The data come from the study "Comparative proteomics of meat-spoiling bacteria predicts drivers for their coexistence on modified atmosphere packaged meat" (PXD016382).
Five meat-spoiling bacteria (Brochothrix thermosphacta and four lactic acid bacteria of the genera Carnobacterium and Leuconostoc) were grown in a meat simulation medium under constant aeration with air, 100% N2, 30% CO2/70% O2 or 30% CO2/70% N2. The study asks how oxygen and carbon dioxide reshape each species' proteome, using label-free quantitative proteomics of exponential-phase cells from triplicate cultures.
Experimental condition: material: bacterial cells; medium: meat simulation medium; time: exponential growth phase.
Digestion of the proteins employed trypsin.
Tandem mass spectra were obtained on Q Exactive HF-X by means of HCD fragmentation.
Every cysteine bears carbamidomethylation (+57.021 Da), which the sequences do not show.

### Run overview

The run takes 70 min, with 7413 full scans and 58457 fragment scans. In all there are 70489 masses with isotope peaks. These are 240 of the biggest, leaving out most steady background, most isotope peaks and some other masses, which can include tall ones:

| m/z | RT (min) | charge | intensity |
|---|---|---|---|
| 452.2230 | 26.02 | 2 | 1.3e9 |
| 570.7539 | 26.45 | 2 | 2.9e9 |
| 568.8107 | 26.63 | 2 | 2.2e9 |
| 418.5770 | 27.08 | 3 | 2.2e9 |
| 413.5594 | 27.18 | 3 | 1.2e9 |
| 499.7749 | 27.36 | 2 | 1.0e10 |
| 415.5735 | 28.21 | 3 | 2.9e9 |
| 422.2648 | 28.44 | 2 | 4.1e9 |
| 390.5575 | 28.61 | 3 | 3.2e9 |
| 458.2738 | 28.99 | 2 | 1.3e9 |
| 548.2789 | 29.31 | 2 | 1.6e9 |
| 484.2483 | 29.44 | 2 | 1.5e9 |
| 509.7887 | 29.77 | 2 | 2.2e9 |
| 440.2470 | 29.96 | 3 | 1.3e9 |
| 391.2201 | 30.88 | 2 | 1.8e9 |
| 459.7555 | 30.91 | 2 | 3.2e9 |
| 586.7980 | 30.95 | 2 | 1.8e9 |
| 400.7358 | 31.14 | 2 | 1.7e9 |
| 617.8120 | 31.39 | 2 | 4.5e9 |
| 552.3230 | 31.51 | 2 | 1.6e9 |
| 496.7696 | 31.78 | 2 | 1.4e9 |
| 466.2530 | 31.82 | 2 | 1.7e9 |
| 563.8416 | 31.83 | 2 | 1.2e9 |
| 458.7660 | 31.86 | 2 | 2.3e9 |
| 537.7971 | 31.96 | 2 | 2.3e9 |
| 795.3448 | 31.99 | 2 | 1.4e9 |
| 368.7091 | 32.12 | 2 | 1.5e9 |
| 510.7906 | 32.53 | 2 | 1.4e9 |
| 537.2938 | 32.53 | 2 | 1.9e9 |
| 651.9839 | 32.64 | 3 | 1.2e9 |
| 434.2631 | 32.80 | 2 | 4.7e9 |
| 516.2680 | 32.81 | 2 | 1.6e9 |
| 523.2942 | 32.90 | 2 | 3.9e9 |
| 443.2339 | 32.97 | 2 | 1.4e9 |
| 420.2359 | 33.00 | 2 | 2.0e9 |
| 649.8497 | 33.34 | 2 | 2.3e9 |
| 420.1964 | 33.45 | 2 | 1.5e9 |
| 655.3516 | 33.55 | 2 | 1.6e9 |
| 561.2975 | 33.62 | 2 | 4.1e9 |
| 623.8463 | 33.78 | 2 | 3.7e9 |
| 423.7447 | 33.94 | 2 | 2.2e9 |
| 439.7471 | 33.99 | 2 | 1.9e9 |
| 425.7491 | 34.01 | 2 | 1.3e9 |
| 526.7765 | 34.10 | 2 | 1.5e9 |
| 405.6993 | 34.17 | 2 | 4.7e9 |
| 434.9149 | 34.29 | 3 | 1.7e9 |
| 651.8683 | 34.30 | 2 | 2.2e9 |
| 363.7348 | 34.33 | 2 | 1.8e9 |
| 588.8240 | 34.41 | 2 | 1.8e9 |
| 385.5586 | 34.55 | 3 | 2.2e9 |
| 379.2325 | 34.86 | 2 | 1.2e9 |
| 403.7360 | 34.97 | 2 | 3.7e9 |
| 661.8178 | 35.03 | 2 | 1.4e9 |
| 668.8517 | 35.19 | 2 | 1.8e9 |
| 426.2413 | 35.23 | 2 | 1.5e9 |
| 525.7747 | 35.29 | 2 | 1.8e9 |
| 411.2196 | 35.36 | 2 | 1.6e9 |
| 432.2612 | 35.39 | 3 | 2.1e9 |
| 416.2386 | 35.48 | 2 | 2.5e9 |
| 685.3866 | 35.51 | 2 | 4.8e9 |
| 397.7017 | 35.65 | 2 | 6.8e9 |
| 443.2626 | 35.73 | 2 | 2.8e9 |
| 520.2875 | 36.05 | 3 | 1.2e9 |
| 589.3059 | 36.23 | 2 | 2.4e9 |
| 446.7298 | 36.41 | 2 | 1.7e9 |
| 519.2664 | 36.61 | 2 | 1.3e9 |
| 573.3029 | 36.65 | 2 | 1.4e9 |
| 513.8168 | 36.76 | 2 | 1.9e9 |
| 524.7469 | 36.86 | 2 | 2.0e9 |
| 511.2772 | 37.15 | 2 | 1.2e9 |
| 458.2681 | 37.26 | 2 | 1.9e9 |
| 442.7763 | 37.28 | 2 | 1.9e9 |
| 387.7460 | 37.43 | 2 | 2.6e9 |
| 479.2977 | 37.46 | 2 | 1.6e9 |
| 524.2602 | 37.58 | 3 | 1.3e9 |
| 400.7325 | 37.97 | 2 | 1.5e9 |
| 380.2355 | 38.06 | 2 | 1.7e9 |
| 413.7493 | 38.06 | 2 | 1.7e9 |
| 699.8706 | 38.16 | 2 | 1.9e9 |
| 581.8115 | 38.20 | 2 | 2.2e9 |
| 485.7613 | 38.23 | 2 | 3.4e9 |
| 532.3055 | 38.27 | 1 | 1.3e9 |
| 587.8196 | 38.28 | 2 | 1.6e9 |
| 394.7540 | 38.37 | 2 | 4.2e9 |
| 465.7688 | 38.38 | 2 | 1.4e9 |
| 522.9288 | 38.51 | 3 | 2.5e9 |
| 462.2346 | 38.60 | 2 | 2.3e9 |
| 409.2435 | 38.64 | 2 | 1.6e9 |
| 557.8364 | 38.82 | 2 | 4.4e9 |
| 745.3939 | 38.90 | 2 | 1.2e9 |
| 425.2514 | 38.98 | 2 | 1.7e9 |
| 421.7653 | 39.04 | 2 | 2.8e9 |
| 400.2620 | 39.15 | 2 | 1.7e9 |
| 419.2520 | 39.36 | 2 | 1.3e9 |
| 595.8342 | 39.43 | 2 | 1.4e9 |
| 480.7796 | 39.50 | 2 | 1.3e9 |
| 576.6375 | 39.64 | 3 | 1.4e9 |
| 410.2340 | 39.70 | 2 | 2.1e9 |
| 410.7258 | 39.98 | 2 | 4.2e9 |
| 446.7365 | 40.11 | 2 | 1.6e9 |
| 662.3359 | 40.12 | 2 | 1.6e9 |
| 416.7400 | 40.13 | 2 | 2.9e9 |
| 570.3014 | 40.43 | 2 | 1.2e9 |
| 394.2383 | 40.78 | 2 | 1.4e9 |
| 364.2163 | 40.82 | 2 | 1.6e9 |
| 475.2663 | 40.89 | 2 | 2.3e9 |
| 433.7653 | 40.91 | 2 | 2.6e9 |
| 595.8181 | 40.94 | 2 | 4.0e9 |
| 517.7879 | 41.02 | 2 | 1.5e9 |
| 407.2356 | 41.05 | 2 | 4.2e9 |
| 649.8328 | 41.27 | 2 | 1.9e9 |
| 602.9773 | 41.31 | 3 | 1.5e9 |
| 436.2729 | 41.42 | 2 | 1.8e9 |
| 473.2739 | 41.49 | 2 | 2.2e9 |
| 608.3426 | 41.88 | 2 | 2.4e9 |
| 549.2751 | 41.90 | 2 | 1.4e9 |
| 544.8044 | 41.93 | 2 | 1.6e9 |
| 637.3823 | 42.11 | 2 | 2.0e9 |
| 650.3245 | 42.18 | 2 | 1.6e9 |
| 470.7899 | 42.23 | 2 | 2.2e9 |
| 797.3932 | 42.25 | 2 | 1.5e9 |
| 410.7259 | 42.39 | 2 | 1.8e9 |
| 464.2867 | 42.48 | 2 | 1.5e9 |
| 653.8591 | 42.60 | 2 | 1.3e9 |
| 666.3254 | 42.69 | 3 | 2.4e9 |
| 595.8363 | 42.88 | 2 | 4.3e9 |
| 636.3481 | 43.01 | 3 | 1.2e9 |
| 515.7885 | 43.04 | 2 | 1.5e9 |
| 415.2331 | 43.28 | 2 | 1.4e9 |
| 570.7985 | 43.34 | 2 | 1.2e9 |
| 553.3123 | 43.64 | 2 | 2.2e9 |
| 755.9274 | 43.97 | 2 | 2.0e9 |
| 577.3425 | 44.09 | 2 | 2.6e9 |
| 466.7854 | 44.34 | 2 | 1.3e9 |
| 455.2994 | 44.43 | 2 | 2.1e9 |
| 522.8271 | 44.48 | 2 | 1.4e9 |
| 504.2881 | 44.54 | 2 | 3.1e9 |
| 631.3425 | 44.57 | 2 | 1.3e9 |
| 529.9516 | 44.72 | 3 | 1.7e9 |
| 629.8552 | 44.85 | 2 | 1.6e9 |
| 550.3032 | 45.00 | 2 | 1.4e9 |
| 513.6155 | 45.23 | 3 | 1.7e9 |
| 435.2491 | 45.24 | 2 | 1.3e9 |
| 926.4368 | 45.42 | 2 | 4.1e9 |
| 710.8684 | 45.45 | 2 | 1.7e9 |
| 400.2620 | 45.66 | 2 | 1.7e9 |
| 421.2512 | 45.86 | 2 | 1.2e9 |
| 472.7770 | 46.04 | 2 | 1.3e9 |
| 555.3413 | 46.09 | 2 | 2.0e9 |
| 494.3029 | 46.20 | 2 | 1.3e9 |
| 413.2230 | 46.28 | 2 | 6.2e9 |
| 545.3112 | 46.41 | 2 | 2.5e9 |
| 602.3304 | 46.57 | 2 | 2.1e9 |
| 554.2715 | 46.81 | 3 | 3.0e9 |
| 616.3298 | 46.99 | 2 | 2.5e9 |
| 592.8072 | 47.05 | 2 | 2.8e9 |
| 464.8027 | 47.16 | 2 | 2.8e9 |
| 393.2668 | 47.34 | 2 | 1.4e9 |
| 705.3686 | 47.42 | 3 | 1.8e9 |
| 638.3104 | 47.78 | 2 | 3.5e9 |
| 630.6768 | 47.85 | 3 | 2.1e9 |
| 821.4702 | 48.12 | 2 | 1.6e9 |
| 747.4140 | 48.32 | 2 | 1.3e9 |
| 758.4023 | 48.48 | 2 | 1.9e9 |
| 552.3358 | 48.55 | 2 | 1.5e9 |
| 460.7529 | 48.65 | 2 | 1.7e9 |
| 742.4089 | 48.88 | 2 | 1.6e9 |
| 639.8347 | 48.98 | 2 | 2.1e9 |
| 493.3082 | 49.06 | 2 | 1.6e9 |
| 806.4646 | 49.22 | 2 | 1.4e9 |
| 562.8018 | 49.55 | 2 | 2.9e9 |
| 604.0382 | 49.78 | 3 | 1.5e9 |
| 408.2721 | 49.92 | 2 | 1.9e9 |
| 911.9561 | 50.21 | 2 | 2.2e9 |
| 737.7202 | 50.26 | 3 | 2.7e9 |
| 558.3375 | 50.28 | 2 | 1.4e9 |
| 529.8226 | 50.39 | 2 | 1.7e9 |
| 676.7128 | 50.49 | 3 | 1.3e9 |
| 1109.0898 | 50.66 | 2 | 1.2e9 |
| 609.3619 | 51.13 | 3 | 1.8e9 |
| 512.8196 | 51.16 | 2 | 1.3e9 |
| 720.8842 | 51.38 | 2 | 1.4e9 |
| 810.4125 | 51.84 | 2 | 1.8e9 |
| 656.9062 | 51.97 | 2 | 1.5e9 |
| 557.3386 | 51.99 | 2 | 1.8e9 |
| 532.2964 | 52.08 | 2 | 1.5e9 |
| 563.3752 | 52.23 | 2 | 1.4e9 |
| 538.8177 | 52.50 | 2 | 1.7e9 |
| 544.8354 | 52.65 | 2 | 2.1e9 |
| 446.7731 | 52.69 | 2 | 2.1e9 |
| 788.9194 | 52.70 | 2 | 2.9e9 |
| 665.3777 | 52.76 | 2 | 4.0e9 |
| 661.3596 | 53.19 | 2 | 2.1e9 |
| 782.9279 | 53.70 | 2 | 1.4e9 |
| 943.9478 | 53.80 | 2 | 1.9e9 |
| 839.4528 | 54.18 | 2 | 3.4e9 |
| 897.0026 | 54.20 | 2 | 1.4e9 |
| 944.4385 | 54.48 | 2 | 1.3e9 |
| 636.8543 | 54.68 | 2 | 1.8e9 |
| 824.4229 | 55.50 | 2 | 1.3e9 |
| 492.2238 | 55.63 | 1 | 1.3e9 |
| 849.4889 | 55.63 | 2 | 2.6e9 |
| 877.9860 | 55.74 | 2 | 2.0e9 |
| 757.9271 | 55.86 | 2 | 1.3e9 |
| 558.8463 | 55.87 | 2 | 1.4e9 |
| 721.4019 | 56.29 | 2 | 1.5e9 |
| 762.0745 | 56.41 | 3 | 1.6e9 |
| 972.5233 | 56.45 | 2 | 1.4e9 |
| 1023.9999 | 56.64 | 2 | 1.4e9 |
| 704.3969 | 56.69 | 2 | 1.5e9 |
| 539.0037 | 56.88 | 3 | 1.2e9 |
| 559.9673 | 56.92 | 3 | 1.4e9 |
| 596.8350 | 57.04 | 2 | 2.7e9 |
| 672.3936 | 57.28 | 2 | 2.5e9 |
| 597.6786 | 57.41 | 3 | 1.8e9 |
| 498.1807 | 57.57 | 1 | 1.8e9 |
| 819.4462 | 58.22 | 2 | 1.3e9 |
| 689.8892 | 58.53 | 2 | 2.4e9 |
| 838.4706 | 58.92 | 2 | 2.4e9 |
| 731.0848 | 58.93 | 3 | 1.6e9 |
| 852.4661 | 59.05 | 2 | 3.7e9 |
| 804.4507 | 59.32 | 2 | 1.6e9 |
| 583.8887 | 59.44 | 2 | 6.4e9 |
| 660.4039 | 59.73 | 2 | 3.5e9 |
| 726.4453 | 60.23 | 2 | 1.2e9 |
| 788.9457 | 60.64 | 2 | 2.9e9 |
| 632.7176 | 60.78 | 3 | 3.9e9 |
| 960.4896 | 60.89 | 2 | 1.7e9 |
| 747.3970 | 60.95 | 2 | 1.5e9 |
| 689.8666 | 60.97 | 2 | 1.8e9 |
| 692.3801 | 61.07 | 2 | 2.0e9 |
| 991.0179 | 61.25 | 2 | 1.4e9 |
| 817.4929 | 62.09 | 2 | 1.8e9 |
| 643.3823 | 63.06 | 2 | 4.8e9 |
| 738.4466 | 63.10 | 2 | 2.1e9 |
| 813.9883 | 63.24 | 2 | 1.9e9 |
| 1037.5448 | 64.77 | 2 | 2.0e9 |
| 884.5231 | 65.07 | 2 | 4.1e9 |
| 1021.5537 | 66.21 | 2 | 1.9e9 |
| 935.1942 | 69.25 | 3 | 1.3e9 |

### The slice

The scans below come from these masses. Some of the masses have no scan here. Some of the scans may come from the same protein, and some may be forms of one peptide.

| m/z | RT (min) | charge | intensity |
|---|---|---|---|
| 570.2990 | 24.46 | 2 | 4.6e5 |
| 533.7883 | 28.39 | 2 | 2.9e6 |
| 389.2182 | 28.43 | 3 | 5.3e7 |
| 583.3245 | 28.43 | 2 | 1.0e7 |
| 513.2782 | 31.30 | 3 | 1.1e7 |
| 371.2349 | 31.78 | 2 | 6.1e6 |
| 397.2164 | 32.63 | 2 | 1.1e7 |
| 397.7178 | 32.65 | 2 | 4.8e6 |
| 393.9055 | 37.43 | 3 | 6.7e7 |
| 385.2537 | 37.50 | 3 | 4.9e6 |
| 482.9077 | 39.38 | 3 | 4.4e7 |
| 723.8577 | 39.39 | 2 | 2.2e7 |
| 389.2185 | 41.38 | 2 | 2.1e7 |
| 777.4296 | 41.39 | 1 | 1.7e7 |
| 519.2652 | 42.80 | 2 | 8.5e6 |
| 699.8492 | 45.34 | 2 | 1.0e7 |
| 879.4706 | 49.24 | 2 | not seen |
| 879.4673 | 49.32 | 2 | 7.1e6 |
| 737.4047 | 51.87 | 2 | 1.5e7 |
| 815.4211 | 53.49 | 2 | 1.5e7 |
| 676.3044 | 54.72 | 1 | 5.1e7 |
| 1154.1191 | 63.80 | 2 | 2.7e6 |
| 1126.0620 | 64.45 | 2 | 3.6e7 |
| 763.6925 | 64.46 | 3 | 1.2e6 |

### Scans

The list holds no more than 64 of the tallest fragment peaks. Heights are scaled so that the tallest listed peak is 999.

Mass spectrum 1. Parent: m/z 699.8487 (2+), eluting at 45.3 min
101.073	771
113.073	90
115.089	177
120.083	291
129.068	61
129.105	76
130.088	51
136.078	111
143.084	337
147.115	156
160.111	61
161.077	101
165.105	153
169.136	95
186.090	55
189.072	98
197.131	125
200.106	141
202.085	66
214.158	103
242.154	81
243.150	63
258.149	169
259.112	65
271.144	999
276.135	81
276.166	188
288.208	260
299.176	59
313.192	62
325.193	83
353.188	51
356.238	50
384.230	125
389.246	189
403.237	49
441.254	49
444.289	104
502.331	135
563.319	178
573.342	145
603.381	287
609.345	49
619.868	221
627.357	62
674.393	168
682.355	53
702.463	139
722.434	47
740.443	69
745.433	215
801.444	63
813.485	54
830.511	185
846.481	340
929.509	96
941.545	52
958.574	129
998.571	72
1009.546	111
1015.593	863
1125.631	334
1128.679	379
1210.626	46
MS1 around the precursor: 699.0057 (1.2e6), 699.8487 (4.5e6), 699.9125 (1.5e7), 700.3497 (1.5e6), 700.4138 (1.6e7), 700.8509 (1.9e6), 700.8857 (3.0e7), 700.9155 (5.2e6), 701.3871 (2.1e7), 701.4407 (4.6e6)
Ion assignments: 288.208 (y2), 403.237 (y3), 573.342 (y5), 674.393 (y6), 745.433 (y7), 846.481 (y8), 1009.546 (y9), 1210.626 (y11), 189.072 (b2), 161.077 (a2), 136.078 (immonium Y)
Match: GMSNYTATGIDLR - confident
Source protein: LysM domain-containing protein (CNY62_11340, A0A1D2LCL3)
Another precursor seems to contribute: AAQLGQQVTLIEK, charge 2, m/z 699.91; its peaks: 143.084 (b2), 147.115 (y1), 271.144 (b3), 384.230 (b4), 389.246 (y3), 441.254 (b5), 502.331 (y4), 603.381 (y5), 830.511 (y7), 958.574 (y8), 1015.593 (y9), 1128.679 (y10)

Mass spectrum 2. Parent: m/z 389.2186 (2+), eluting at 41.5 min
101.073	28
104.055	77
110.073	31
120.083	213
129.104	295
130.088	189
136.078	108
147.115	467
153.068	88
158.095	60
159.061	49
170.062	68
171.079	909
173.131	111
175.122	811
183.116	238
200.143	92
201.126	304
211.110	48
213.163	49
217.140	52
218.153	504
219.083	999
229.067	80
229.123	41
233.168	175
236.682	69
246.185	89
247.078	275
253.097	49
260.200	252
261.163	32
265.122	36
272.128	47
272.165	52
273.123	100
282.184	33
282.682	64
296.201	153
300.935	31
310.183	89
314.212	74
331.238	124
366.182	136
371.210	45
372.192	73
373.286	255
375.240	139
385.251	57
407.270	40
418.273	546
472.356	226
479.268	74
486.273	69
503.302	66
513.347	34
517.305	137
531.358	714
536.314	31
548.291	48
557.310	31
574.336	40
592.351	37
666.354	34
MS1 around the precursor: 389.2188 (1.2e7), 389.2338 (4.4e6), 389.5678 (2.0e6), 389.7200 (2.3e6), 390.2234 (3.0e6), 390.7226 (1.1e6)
Ion assignments: 147.115 (y1), 218.153 (y2), 331.238 (y3), 418.273 (y4), 531.358 (y5), 247.078 (b2), 129.104 (y1-H2O), 130.088 (y1-NH3), 200.143 (y2-H2O), 201.126 (y2-NH3), 314.212 (y3-NH3), 513.347 (y5-H2O), 229.067 (b2-H2O), 219.083 (a2), 272.165 (internal SIA), 385.251 (internal ISIA), 104.055 (immonium M)
Match: DMISIAK - confident
Source protein: LytR family transcriptional regulator (CNY62_05840, A0A1D2L3G1)
Another precursor seems to contribute: LDHLLAQSLR, charge 3, m/z 389.23; its peaks: 175.122 (y1), 229.123 (b2), 366.182 (b3), 375.240 (y3), 479.268 (b4), 503.302 (y4), 574.336 (y5), 592.351 (b5)

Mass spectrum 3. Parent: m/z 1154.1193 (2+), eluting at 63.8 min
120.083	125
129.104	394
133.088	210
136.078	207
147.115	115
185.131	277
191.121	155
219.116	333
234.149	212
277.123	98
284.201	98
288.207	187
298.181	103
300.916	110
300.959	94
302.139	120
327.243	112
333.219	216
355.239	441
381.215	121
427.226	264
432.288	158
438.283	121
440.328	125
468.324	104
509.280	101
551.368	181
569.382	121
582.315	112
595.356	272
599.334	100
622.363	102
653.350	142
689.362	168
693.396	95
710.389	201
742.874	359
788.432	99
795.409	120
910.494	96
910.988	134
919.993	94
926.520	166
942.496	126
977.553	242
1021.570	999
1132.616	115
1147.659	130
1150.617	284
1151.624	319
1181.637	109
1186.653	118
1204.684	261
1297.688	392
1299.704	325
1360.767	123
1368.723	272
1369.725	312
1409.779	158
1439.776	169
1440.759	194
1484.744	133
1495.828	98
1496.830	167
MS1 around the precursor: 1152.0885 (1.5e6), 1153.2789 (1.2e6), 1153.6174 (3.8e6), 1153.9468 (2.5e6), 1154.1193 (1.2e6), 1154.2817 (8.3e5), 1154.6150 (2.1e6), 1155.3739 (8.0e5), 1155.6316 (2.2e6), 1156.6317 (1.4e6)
Ion assignments: nothing assigned
Match: none found

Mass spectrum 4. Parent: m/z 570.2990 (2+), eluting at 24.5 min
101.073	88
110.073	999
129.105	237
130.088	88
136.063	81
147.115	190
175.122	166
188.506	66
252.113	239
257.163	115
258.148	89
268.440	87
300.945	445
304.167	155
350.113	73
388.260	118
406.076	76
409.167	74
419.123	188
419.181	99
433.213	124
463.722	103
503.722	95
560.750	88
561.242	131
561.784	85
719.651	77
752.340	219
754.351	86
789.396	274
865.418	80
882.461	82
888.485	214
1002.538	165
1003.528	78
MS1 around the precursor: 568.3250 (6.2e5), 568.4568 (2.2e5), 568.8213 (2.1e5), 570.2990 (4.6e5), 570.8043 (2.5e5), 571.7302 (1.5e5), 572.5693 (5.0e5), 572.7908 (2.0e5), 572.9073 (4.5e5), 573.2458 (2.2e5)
Ion assignments: 147.115 (y1), 388.260 (y3), 789.396 (y7), 888.485 (y8), 1002.538 (y9), 252.113 (b2), 752.340 (b7), 865.418 (b8), 433.213 (b8++), 129.105 (y1-H2O), 130.088 (y1-NH3), 257.163 (y2-H2O), 258.148 (y2-NH3), 561.784 (p-NH3++), 101.073 (immonium Q), 110.073 (immonium H)
Match: HNVNASELQK - probable
Source protein: LysM domain-containing protein (CNY62_11340, A0A1D2LCL3)

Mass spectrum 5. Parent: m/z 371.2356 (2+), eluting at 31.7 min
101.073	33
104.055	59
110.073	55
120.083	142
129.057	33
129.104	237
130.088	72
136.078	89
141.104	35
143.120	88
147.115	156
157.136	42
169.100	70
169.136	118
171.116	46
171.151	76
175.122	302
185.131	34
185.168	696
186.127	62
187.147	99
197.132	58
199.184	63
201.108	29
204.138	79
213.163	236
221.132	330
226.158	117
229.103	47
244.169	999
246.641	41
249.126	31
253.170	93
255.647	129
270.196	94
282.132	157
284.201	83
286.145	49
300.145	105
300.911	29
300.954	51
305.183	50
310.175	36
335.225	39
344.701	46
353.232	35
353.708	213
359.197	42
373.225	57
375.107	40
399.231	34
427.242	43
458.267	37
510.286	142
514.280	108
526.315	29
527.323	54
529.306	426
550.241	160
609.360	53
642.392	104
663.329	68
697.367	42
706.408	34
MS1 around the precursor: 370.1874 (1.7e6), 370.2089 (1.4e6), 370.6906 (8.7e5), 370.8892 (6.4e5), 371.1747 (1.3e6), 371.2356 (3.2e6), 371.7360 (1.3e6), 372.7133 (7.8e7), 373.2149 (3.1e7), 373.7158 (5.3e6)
Ion assignments: 147.115 (y1), 244.169 (y2), 359.197 (y3), 458.267 (y4), 529.306 (y5), 642.392 (y6), 213.163 (b2), 284.201 (b3), 129.104 (y1-H2O), 130.088 (y1-NH3), 226.158 (y2-H2O), 185.168 (a2), 286.145 (internal AVD), 399.231 (internal IAVD)
Match: VIAVDPK - confident
Source protein: LysM domain-containing protein (CNY62_11340, A0A1D2LCL3)

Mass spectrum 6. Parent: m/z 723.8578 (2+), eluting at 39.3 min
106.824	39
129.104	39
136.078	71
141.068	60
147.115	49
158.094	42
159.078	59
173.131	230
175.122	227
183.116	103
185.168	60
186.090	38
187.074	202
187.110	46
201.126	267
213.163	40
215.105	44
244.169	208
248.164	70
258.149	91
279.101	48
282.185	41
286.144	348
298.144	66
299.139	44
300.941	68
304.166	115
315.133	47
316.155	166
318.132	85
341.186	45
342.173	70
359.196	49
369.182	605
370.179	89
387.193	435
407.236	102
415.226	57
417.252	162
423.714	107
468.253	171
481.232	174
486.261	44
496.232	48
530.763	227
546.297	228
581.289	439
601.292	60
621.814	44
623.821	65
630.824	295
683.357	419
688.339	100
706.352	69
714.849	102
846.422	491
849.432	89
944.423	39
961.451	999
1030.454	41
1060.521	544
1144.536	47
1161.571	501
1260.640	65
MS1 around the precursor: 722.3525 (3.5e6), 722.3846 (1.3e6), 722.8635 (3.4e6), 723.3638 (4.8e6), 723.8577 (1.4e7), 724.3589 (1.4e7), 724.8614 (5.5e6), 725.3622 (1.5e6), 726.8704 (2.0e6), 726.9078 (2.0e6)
Ion assignments: 175.122 (y1), 304.166 (y2), 417.252 (y3), 546.297 (y4), 683.357 (y5), 846.422 (y6), 423.714 (y6++), 961.451 (y7), 481.232 (y7++), 1060.521 (y8), 530.763 (y8++), 1161.571 (y9), 581.289 (y9++), 1260.640 (y10), 630.824 (y10++), 688.339 (y11++), 187.074 (b2), 286.144 (b3), 387.193 (b4), 486.261 (b5), 601.292 (b6), 1030.454 (b9), 158.094 (y1-NH3), 944.423 (y7-NH3), 1144.536 (y9-NH3), 621.814 (y10-H2O++), 369.182 (b4-H2O), 468.253 (b5-H2O), 159.078 (a2), 258.149 (a3), 359.196 (a4), 714.849 (p-H2O++), 173.131 (internal VT-CO), 183.116 (internal VT-H2O), 187.110 (internal DV-CO), 201.126 (internal VT), 215.105 (internal DV), 279.101 (internal DY), 298.144 (internal DVT-H2O), 316.155 (internal DVT), 415.226 (internal DVTV), 136.078 (immonium Y)
Match: ADVTVDYHEIER - confident
Source protein: Alpha/beta hydrolase (BTBSAS_10145, A0A1D2K034)

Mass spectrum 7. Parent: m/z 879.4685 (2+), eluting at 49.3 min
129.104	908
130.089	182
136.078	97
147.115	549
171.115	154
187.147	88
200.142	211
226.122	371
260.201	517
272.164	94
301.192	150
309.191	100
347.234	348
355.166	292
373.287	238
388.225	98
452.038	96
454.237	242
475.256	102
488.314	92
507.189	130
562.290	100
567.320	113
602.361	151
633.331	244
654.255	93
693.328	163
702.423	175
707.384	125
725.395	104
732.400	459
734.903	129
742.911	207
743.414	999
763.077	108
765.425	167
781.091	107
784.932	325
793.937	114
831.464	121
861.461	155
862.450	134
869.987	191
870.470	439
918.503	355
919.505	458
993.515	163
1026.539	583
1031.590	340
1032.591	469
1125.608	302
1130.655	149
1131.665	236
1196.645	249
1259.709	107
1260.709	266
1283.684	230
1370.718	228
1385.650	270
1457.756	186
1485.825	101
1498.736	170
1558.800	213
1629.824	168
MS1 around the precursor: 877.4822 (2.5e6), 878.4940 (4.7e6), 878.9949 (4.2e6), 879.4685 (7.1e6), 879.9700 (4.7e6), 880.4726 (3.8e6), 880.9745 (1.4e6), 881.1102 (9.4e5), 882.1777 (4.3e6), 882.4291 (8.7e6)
Ion assignments: 147.115 (y1), 260.201 (y2), 373.287 (y3), 488.314 (y4), 602.361 (y5), 765.425 (y6), 1026.539 (y8), 1125.608 (y9), 1196.645 (y10), 1283.684 (y11), 1370.718 (y12), 1457.756 (y13), 1558.800 (y14), 1629.824 (y15), 200.142 (b2), 301.192 (b3), 388.225 (b4), 475.256 (b5), 562.290 (b6), 633.331 (b7), 732.400 (b8), 993.515 (b10), 1385.650 (b13), 693.328 (b13++), 1498.736 (b14), 129.104 (y1-H2O), 130.089 (y1-NH3), 861.461 (b9-H2O), 862.450 (b9-NH3), 870.470 (p-H2O++), 507.189 (internal NYND), 136.078 (immonium Y)
Match: KATSSSAVFNYNDILK - confident
Source protein: LytR family transcriptional regulator (CNY62_05840, A0A1D2L3G1)
Another precursor seems to contribute: IGTPQEVLSEGQAVTVK, charge 2, m/z 878.49; its peaks: 171.115 (b2), 272.164 (b3), 347.234 (y3), 702.423 (y7), 725.395 (b7), 831.464 (y8), 918.503 (y9), 1031.590 (y10), 1130.655 (y11), 1259.709 (y12)

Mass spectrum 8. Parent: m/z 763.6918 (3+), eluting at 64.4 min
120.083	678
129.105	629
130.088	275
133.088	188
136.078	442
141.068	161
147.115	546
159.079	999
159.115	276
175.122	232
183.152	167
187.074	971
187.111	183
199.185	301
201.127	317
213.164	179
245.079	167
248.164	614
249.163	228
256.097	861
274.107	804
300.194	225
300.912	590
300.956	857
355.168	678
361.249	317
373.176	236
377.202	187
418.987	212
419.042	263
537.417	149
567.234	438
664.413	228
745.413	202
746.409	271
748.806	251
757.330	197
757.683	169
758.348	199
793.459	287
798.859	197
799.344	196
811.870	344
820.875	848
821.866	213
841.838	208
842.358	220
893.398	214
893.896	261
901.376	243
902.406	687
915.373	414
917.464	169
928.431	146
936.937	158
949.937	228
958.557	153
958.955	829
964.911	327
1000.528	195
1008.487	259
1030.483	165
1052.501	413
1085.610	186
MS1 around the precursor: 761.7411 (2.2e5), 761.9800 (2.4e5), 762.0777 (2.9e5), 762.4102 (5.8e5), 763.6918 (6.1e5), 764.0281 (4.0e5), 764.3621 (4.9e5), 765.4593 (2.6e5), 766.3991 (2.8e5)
Ion assignments: 147.115 (y1), 248.164 (y2), 361.249 (y3), 664.413 (y6), 793.459 (y7), 820.875 (y14++), 902.406 (y15++), 958.955 (y16++), 1008.487 (y17++), 187.074 (b2), 274.107 (b3), 373.176 (b4), 129.105 (y1-H2O), 130.088 (y1-NH3), 811.870 (y14-H2O++), 893.398 (y15-H2O++), 893.896 (y15-NH3++), 949.937 (y16-H2O++), 256.097 (b3-H2O), 355.168 (b4-H2O), 159.079 (a2), 757.683 (p-H2O+++), 159.115 (internal SV-CO), 187.111 (internal SV), 213.164 (internal VL), 245.079 (internal DE), 300.194 (internal SVL), 120.083 (immonium F), 136.078 (immonium Y)
Match: DASVLYPSFDTFDEGFVLTK with a calcium ion in place of two protons (+37.947 Da) (unlocalised) - probable
Source protein: Alpha/beta hydrolase (BTBSAS_10145, A0A1D2K034)

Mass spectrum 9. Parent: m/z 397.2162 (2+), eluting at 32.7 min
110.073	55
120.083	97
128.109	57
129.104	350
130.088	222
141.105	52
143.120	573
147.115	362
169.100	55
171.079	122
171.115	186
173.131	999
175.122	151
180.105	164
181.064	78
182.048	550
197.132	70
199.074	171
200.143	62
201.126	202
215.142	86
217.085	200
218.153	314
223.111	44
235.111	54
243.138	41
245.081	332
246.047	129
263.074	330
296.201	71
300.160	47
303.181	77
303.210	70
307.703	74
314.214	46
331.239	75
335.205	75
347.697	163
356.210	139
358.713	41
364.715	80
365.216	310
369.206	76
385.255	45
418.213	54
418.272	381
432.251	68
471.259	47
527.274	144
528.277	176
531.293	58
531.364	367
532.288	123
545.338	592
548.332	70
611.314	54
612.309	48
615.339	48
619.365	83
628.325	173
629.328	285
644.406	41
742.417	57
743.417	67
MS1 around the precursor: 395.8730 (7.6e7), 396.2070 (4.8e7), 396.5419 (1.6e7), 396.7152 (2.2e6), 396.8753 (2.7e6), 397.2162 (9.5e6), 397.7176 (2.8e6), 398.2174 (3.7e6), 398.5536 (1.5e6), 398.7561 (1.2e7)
Against scan 2, this peptide measures about 16.00 Da heavier. Shared peaks include scan 2's y1, y2, y3 and y4. Moved by the same mass: scan 2's b2 to 263.074.
Ion assignments: 147.115 (y1), 218.153 (y2), 331.239 (y3), 418.272 (y4), 263.074 (b2), 129.104 (y1-H2O), 130.088 (y1-NH3), 200.143 (y2-H2O), 201.126 (y2-NH3), 314.214 (y3-NH3), 199.074 (b2-CH4SO), 365.216 (p-CH4SO++)
Match: DM(ox)ISIAK - confident
Source protein: LytR family transcriptional regulator (CNY62_05840, A0A1D2L3G1)

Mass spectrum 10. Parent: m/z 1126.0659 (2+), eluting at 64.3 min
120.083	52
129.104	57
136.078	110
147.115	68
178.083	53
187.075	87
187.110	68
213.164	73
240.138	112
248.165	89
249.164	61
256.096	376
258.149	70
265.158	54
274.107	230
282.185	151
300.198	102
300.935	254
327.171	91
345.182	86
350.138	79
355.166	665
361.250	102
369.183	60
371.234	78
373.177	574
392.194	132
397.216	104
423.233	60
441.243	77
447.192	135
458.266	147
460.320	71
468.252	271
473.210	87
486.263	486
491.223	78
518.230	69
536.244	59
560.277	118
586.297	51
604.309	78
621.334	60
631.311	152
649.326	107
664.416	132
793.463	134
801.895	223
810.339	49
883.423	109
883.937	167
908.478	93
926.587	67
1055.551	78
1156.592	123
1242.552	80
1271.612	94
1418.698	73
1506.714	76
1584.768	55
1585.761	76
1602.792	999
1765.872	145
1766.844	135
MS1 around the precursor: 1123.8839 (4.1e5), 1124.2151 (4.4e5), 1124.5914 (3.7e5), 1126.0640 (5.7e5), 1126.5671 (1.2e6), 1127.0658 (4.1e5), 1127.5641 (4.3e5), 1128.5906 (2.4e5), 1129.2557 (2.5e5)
Compared with scan 8, the neutral mass is about 37.94 Da lighter. The peaks in common include scan 8's b2, b3, b4, y1, y2, y3, y6 and y7. Shifted by that mass, divided by the ion's charge: that scan's y14++ to 801.895, y15++ to 883.423.
Ion assignments: 147.115 (y1), 248.165 (y2), 361.250 (y3), 460.320 (y4), 664.416 (y6), 793.463 (y7), 908.478 (y8), 1055.551 (y9), 1156.592 (y10), 1271.612 (y11), 1418.698 (y12), 1602.792 (y14), 801.895 (y14++), 1765.872 (y15), 883.423 (y15++), 187.075 (b2), 274.107 (b3), 373.177 (b4), 486.263 (b5), 649.326 (b6), 129.104 (y1-H2O), 1584.768 (y14-H2O), 1585.761 (y14-NH3), 256.096 (b3-H2O), 355.166 (b4-H2O), 468.252 (b5-H2O), 631.311 (b6-H2O), 345.182 (a4), 458.266 (a5), 621.334 (a6), 187.110 (internal SV), 213.164 (internal VL), 240.138 (internal ASV-H2O), 258.149 (internal ASV), 282.185 (internal SVL-H2O), 300.198 (internal SVL), 350.138 (internal SFD), 371.234 (internal ASVL), 447.192 (internal PSFD), 120.083 (immonium F), 136.078 (immonium Y)
Match: DASVLYPSFDTFDEGFVLTK - confident
Source protein: Alpha/beta hydrolase (BTBSAS_10145, A0A1D2K034)

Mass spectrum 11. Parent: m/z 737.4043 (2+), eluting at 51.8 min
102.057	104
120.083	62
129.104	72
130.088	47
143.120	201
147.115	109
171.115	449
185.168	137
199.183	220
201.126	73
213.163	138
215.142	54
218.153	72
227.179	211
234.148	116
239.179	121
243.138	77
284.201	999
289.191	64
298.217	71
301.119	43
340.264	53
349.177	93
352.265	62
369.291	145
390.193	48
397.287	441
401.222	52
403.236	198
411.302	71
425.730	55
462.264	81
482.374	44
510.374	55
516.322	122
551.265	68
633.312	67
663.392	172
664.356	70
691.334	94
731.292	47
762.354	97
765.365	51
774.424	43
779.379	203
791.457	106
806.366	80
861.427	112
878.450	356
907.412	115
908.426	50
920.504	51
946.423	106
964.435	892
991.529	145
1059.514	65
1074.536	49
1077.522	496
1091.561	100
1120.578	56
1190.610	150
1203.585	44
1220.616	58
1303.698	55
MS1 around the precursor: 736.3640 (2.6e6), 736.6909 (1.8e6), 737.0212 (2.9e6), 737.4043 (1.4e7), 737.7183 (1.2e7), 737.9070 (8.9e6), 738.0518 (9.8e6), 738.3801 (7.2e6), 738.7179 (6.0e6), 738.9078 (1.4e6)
Ion assignments: 147.115 (y1), 234.148 (y2), 349.177 (y3), 462.264 (y4), 691.334 (y6), 806.366 (y7), 907.412 (y8), 964.435 (y9), 1077.522 (y10), 1190.610 (y11), 1303.698 (y12), 171.115 (b2), 284.201 (b3), 397.287 (b4), 510.374 (b5), 129.104 (y1-H2O), 130.088 (y1-NH3), 946.423 (y9-H2O), 1059.514 (y10-H2O), 143.120 (a2), 369.291 (a4), 482.374 (a5), 185.168 (internal VL-CO), 199.183 (internal LL-CO), 213.163 (internal VL), 227.179 (internal LL), 340.264 (internal LLL)
Match: AVLLLGTDNDLDSK - confident
Source protein: LytR family transcriptional regulator (CNY62_05840, A0A1D2L3G1)

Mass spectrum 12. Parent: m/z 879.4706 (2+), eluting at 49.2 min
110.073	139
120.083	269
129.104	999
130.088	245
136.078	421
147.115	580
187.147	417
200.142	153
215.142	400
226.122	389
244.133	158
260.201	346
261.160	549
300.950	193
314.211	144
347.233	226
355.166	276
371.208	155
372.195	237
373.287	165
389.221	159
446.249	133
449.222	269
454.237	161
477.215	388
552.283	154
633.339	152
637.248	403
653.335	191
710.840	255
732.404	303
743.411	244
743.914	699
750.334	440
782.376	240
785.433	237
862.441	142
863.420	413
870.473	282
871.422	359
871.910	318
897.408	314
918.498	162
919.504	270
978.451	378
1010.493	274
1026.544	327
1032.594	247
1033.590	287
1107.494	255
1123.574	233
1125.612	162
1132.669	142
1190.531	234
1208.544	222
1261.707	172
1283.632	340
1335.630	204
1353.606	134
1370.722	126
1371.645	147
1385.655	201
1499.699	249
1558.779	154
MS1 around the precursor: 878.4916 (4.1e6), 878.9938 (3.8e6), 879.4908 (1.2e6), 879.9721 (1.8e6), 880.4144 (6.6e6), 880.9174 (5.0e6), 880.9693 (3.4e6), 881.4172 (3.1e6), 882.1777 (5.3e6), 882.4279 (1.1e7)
Same precursor as scan 7 and at about the same time. Recurring here: scan 7's b8, b13, y1, y2, y3, y8, y9 and y12.
Ion assignments: 147.115 (y1), 260.201 (y2), 373.287 (y3), 1026.544 (y8), 1125.612 (y9), 1370.722 (y12), 200.142 (b2), 732.404 (b8), 1385.655 (b13), 129.104 (y1-H2O), 130.088 (y1-NH3), 633.339 (y11-H2O++), 862.441 (b9-NH3), 870.473 (p-H2O++), 120.083 (immonium F), 136.078 (immonium Y)
Match: KATSSSAVFNYNDILK - probable
Source protein: LytR family transcriptional regulator (CNY62_05840, A0A1D2L3G1)

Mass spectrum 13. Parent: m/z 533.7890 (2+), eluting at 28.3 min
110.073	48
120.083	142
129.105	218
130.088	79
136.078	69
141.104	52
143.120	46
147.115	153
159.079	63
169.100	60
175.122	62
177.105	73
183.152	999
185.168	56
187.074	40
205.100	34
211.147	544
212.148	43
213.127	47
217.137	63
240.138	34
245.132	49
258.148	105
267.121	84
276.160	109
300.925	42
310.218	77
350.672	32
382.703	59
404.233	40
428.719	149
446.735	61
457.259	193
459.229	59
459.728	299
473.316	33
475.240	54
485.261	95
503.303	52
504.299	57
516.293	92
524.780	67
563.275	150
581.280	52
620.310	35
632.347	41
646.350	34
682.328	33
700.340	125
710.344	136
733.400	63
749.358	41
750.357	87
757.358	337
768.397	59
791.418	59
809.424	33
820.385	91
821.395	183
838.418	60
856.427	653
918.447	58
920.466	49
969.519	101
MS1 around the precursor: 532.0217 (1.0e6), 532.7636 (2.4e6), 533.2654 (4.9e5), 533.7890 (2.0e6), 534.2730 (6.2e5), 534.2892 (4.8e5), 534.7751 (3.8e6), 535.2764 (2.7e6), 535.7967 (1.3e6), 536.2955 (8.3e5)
Ion assignments: 147.115 (y1), 276.160 (y2), 563.275 (y5), 700.340 (y6), 350.672 (y6++), 757.358 (y7), 856.427 (y8), 428.719 (y8++), 969.519 (y9), 485.261 (y9++), 211.147 (b2), 310.218 (b3), 504.299 (b5), 791.418 (b8), 920.466 (b9), 129.105 (y1-H2O), 130.088 (y1-NH3), 258.148 (y2-H2O), 682.328 (y6-H2O), 838.418 (y8-H2O), 183.152 (a2), 524.780 (p-H2O++), 159.079 (internal GT), 110.073 (immonium H)
Match: PIVGHGTEEK - confident
Source protein: LytR family transcriptional regulator (CNY62_05840, A0A1D2L3G1)

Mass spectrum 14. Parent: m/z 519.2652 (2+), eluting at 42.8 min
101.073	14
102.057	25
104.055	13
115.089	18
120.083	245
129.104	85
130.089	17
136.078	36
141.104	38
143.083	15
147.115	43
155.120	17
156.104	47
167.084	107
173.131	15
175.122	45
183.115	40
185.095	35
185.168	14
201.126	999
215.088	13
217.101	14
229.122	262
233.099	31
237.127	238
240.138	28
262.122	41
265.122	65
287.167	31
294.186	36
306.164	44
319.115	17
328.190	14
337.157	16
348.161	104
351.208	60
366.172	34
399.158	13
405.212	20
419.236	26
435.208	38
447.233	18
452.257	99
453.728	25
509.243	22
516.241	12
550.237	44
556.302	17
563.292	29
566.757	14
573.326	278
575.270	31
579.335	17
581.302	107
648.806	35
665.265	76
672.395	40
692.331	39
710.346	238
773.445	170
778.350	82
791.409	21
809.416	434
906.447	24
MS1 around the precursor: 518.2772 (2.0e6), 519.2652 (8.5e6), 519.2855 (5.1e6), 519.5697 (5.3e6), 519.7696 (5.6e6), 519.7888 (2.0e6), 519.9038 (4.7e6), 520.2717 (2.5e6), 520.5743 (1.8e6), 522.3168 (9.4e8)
Ion assignments: 147.115 (y1), 294.186 (y2), 351.208 (y3), 452.257 (y4), 581.302 (y5), 710.346 (y6), 809.416 (y7), 405.212 (y7++), 229.122 (b2), 328.190 (b3), 129.104 (y1-H2O), 130.089 (y1-NH3), 563.292 (y5-H2O), 692.331 (y6-H2O), 791.409 (y7-H2O), 201.126 (a2), 102.057 (immonium E), 120.083 (immonium F)
Match: DIVEETGFK - probable
Source protein: Alpha/beta hydrolase (BTBSAS_10145, A0A1D2K034)
Another precursor seems to contribute: TYTVPMVAR, charge 2, m/z 519.28; its peaks: 175.122 (y1), 265.122 (b2), 366.172 (b3), 573.326 (y5), 672.395 (y6), 773.445 (y7)

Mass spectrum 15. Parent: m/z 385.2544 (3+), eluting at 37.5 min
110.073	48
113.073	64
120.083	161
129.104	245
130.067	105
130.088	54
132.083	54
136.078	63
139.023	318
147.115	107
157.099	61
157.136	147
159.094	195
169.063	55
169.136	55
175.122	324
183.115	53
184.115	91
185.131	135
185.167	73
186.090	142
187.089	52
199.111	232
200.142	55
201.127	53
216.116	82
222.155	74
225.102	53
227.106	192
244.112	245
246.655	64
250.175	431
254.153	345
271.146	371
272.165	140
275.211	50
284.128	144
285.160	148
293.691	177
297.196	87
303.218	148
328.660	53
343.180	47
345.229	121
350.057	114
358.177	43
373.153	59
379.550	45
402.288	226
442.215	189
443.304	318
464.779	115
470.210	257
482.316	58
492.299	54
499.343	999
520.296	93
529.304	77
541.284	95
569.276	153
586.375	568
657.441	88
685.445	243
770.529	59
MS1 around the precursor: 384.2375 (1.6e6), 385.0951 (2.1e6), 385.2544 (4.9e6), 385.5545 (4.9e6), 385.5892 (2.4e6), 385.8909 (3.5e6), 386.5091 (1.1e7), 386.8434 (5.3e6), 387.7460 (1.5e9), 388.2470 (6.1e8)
Ion assignments: 147.115 (y1), 275.211 (y2), 443.304 (y4), 222.155 (y4++), 657.441 (y6), 770.529 (y7), 157.099 (b2), 285.160 (b3), 130.088 (y1-NH3), 129.104 (a2)
Match: VGQVLTLPAKK - probable
Source protein: LysM domain-containing protein (CNY62_11340, A0A1D2LCL3)

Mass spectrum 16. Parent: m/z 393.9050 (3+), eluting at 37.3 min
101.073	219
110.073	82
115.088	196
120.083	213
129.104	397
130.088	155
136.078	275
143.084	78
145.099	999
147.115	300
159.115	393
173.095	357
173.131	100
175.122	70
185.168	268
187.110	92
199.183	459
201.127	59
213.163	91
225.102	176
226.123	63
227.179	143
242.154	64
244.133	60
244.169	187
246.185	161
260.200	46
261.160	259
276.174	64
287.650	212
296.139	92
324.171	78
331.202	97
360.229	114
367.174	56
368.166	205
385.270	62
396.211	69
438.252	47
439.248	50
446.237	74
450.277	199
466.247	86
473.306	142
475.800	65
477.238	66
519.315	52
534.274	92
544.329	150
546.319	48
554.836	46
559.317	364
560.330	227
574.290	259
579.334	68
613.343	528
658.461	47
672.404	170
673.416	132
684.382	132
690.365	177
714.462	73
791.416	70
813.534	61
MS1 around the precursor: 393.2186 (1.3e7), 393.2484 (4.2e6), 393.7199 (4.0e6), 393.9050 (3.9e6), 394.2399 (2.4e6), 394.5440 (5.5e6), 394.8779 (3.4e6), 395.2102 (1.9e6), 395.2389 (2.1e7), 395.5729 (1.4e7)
Ion assignments: 147.115 (y1), 261.160 (y2), 360.229 (y3), 714.462 (y6), 813.534 (y7), 475.800 (y8++), 519.315 (y9++), 554.836 (y10++), 143.084 (b2), 367.174 (b4), 466.247 (b5), 579.334 (b6), 129.104 (y1-H2O), 130.088 (y1-NH3), 244.133 (y2-NH3), 546.319 (y10-NH3++), 690.365 (b7-NH3), 115.088 (a2), 438.252 (a5), 296.139 (internal ASH), 324.171 (internal SHV), 101.073 (immonium Q), 110.073 (immonium H)
Match: AASHVLQLVNK - confident
Source protein: Alpha/beta hydrolase (BTBSAS_10145, A0A1D2K034)

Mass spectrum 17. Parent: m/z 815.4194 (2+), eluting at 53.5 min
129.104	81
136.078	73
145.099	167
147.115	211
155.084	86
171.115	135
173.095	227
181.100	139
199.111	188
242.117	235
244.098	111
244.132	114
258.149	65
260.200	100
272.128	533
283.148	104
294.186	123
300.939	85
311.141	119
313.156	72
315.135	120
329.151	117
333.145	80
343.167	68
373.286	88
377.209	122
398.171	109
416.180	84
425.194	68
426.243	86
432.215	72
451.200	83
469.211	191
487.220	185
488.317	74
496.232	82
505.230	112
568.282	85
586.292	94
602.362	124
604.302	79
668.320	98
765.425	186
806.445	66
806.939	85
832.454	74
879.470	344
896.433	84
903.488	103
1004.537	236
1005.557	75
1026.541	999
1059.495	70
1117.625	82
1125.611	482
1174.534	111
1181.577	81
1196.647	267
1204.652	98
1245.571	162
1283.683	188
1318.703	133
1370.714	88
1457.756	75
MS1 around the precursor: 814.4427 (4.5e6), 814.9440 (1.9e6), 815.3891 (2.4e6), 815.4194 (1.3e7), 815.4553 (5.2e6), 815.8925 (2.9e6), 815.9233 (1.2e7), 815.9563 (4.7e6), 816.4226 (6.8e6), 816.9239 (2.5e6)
Against scan 7, the neutral mass is about 128.10 Da lighter. Recurring here: scan 7's y5, y6, y8, y9, y10, y11, y12 and y13. Shifted by that mass: scan 7's b3 to 173.095 (b2 here), b7 to 505.230 (b6 here), b8 to 604.302 (b7 here).
Ion assignments: 147.115 (y1), 260.200 (y2), 373.286 (y3), 488.317 (y4), 602.362 (y5), 765.425 (y6), 879.470 (y7), 1026.541 (y8), 1125.611 (y9), 1196.647 (y10), 1283.683 (y11), 1370.714 (y12), 1457.756 (y13), 173.095 (b2), 505.230 (b6), 604.302 (b7), 129.104 (y1-H2O), 155.084 (b2-H2O), 242.117 (b3-H2O), 329.151 (b4-H2O), 416.180 (b5-H2O), 487.220 (b6-H2O), 586.292 (b7-H2O), 145.099 (a2), 171.115 (internal AV), 258.149 (internal SAV), 333.145 (internal SSSA), 343.167 (internal NDI), 136.078 (immonium Y)
Match: ATSSSAVFNYNDILK - confident
Source protein: LytR family transcriptional regulator (CNY62_05840, A0A1D2L3G1)
Another precursor seems to contribute: DGVIADYDITAAMM(ox)K, charge 2, m/z 815.39; its peaks: 272.128 (b3), 425.194 (y3), 496.232 (y4), 668.320 (y6), 896.433 (y8), 1059.495 (y9), 1174.534 (y10), 1245.571 (y11)

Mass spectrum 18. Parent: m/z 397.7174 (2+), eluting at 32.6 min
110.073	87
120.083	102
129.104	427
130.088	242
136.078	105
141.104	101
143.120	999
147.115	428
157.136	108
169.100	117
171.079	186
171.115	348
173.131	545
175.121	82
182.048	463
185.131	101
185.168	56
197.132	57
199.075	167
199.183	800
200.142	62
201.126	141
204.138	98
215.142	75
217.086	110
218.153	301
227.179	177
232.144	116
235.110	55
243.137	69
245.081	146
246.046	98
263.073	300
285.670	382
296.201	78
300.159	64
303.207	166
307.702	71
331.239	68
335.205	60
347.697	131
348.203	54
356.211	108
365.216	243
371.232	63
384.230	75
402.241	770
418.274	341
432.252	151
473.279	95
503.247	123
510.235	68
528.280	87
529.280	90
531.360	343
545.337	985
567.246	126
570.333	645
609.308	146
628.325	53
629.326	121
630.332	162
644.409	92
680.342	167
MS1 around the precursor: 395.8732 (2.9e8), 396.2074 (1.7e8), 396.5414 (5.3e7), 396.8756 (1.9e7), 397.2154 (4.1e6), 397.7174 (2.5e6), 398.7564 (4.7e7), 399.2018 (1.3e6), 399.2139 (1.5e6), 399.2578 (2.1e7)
Ion assignments: 147.115 (y1), 218.153 (y2), 331.239 (y3), 418.274 (y4), 531.360 (y5), 263.073 (b2), 129.104 (y1-H2O), 130.088 (y1-NH3), 200.142 (y2-H2O), 201.126 (y2-NH3), 199.075 (b2-CH4SO), 365.216 (p-CH4SO++)
Match: DM(ox)ISIAK at M+1 - confident
Source protein: LytR family transcriptional regulator (CNY62_05840, A0A1D2L3G1)

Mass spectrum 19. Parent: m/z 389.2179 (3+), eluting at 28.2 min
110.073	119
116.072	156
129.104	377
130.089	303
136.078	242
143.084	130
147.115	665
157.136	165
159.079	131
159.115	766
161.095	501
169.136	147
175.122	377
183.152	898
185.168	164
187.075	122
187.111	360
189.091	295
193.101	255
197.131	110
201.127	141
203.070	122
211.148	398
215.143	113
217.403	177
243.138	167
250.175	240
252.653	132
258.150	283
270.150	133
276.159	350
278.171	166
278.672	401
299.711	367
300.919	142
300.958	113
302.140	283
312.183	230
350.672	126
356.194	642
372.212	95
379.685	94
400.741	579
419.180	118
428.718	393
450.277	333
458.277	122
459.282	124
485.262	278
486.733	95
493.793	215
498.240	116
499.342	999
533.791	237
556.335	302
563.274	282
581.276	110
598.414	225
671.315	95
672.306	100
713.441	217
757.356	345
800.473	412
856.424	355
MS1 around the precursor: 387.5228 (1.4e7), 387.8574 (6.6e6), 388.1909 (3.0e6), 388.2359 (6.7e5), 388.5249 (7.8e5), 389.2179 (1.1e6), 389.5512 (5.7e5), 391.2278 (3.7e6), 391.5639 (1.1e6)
Relative to scan 13, the neutral mass is about 99.07 Da heavier. The peaks in common include that scan's y1, y2, y5, y6++, y7, y8, y8++ and y9++.
Ion assignments: 147.115 (y1), 276.159 (y2), 563.274 (y5), 350.672 (y6++), 757.356 (y7), 856.424 (y8), 428.718 (y8++), 485.262 (y9++), 533.791 (y10++), 356.194 (y10+++), 197.131 (b2), 129.104 (y1-H2O), 130.089 (y1-NH3), 258.150 (y2-H2O), 169.136 (a2), 110.073 (immonium H)
Match: VPIVGHGTEEK - confident
Source protein: LytR family transcriptional regulator (CNY62_05840, A0A1D2L3G1)

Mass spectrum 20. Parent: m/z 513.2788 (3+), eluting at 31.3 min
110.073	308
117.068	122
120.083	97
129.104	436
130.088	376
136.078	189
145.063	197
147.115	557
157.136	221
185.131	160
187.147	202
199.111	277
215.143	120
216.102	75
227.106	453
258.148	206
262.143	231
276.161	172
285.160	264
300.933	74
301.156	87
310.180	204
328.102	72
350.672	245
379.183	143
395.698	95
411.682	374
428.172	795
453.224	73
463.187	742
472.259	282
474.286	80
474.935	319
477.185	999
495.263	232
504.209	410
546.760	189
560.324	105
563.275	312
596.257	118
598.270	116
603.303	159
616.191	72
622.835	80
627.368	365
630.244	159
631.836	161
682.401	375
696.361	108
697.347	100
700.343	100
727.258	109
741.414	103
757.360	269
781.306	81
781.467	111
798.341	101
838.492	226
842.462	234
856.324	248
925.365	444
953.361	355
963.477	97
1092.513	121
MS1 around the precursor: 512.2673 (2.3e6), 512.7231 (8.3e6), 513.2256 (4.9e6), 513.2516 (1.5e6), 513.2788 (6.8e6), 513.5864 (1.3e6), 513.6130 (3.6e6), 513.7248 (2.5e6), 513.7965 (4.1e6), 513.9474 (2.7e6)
Against scan 19, the neutral mass is about 372.18 Da heavier. The peaks in common include that scan's y1, y2, y5, y6++ and y7.
Ion assignments: 147.115 (y1), 276.161 (y2), 563.275 (y5), 700.343 (y6), 350.672 (y6++), 757.360 (y7), 379.183 (y7++), 474.935 (y13+++), 472.259 (b4), 285.160 (b5++), 682.401 (b6), 781.467 (b7), 838.492 (b8), 631.836 (b12++), 696.361 (b13++), 129.104 (y1-H2O), 130.088 (y1-NH3), 258.148 (y2-H2O), 622.835 (b12-H2O++), 110.073 (immonium H)
Match: DTRVPIVGHGTEEK - confident
Source protein: LytR family transcriptional regulator (CNY62_05840, A0A1D2L3G1)

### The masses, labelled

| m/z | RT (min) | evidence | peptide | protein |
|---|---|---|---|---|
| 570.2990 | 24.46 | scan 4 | HNVNASELQK | LysM domain-containing protein (A0A1D2LCL3) |
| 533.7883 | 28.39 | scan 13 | PIVGHGTEEK | LytR family transcriptional regulator (A0A1D2L3G1) |
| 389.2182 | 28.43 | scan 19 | VPIVGHGTEEK | LytR family transcriptional regulator (A0A1D2L3G1) |
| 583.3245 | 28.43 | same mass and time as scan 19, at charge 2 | VPIVGHGTEEK | LytR family transcriptional regulator (A0A1D2L3G1) |
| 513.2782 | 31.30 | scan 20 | DTRVPIVGHGTEEK | LytR family transcriptional regulator (A0A1D2L3G1) |
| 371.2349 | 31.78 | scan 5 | VIAVDPK | LysM domain-containing protein (A0A1D2LCL3) |
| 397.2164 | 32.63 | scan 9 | DM(ox)ISIAK | LytR family transcriptional regulator (A0A1D2L3G1) |
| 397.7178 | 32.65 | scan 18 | DM(ox)ISIAK at M+1 | LytR family transcriptional regulator (A0A1D2L3G1) |
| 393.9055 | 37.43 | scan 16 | AASHVLQLVNK | Alpha/beta hydrolase (A0A1D2K034) |
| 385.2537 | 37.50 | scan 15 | VGQVLTLPAKK | LysM domain-containing protein (A0A1D2LCL3) |
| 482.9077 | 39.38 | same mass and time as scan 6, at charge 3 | ADVTVDYHEIER | Alpha/beta hydrolase (A0A1D2K034) |
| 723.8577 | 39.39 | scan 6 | ADVTVDYHEIER | Alpha/beta hydrolase (A0A1D2K034) |
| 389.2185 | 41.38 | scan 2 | DMISIAK | LytR family transcriptional regulator (A0A1D2L3G1) |
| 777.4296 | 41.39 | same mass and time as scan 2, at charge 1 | DMISIAK | LytR family transcriptional regulator (A0A1D2L3G1) |
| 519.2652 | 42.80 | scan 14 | DIVEETGFK | Alpha/beta hydrolase (A0A1D2K034) |
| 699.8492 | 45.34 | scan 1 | GMSNYTATGIDLR | LysM domain-containing protein (A0A1D2LCL3) |
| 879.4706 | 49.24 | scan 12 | KATSSSAVFNYNDILK | LytR family transcriptional regulator (A0A1D2L3G1) |
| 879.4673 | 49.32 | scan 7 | KATSSSAVFNYNDILK | LytR family transcriptional regulator (A0A1D2L3G1) |
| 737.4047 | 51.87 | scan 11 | AVLLLGTDNDLDSK | LytR family transcriptional regulator (A0A1D2L3G1) |
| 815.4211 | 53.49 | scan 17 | ATSSSAVFNYNDILK | LytR family transcriptional regulator (A0A1D2L3G1) |
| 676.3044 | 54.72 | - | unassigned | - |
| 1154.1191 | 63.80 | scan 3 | unassigned | - |
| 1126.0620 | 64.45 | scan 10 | DASVLYPSFDTFDEGFVLTK | Alpha/beta hydrolase (A0A1D2K034) |
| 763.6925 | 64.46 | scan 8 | DASVLYPSFDTFDEGFVLTK + a calcium ion in place of two protons (+37.947 Da) (site open) | Alpha/beta hydrolase (A0A1D2K034) |

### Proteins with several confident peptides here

- Scans 1, 4, 5 and 15: 4 peptides of LysM domain-containing protein (CNY62_11340, A0A1D2LCL3). These scans cover residues 52-61, 73-83, 137-149 and 154-160 of its 214 residues.
- Scans 2, 7, 9, 11, 12, 13, 17, 18, 19 and 20: 7 peptides of LytR family transcriptional regulator (CNY62_05840, A0A1D2L3G1). These scans cover residues 68-81, 112-125, 229-244 and 258-264 of its 318 residues.
- Scans 6, 8, 10, 14 and 16: 4 peptides of Alpha/beta hydrolase (BTBSAS_10145, A0A1D2K034). These scans cover residues 137-145, 231-250, 311-322 and 334-344 of its 347 residues.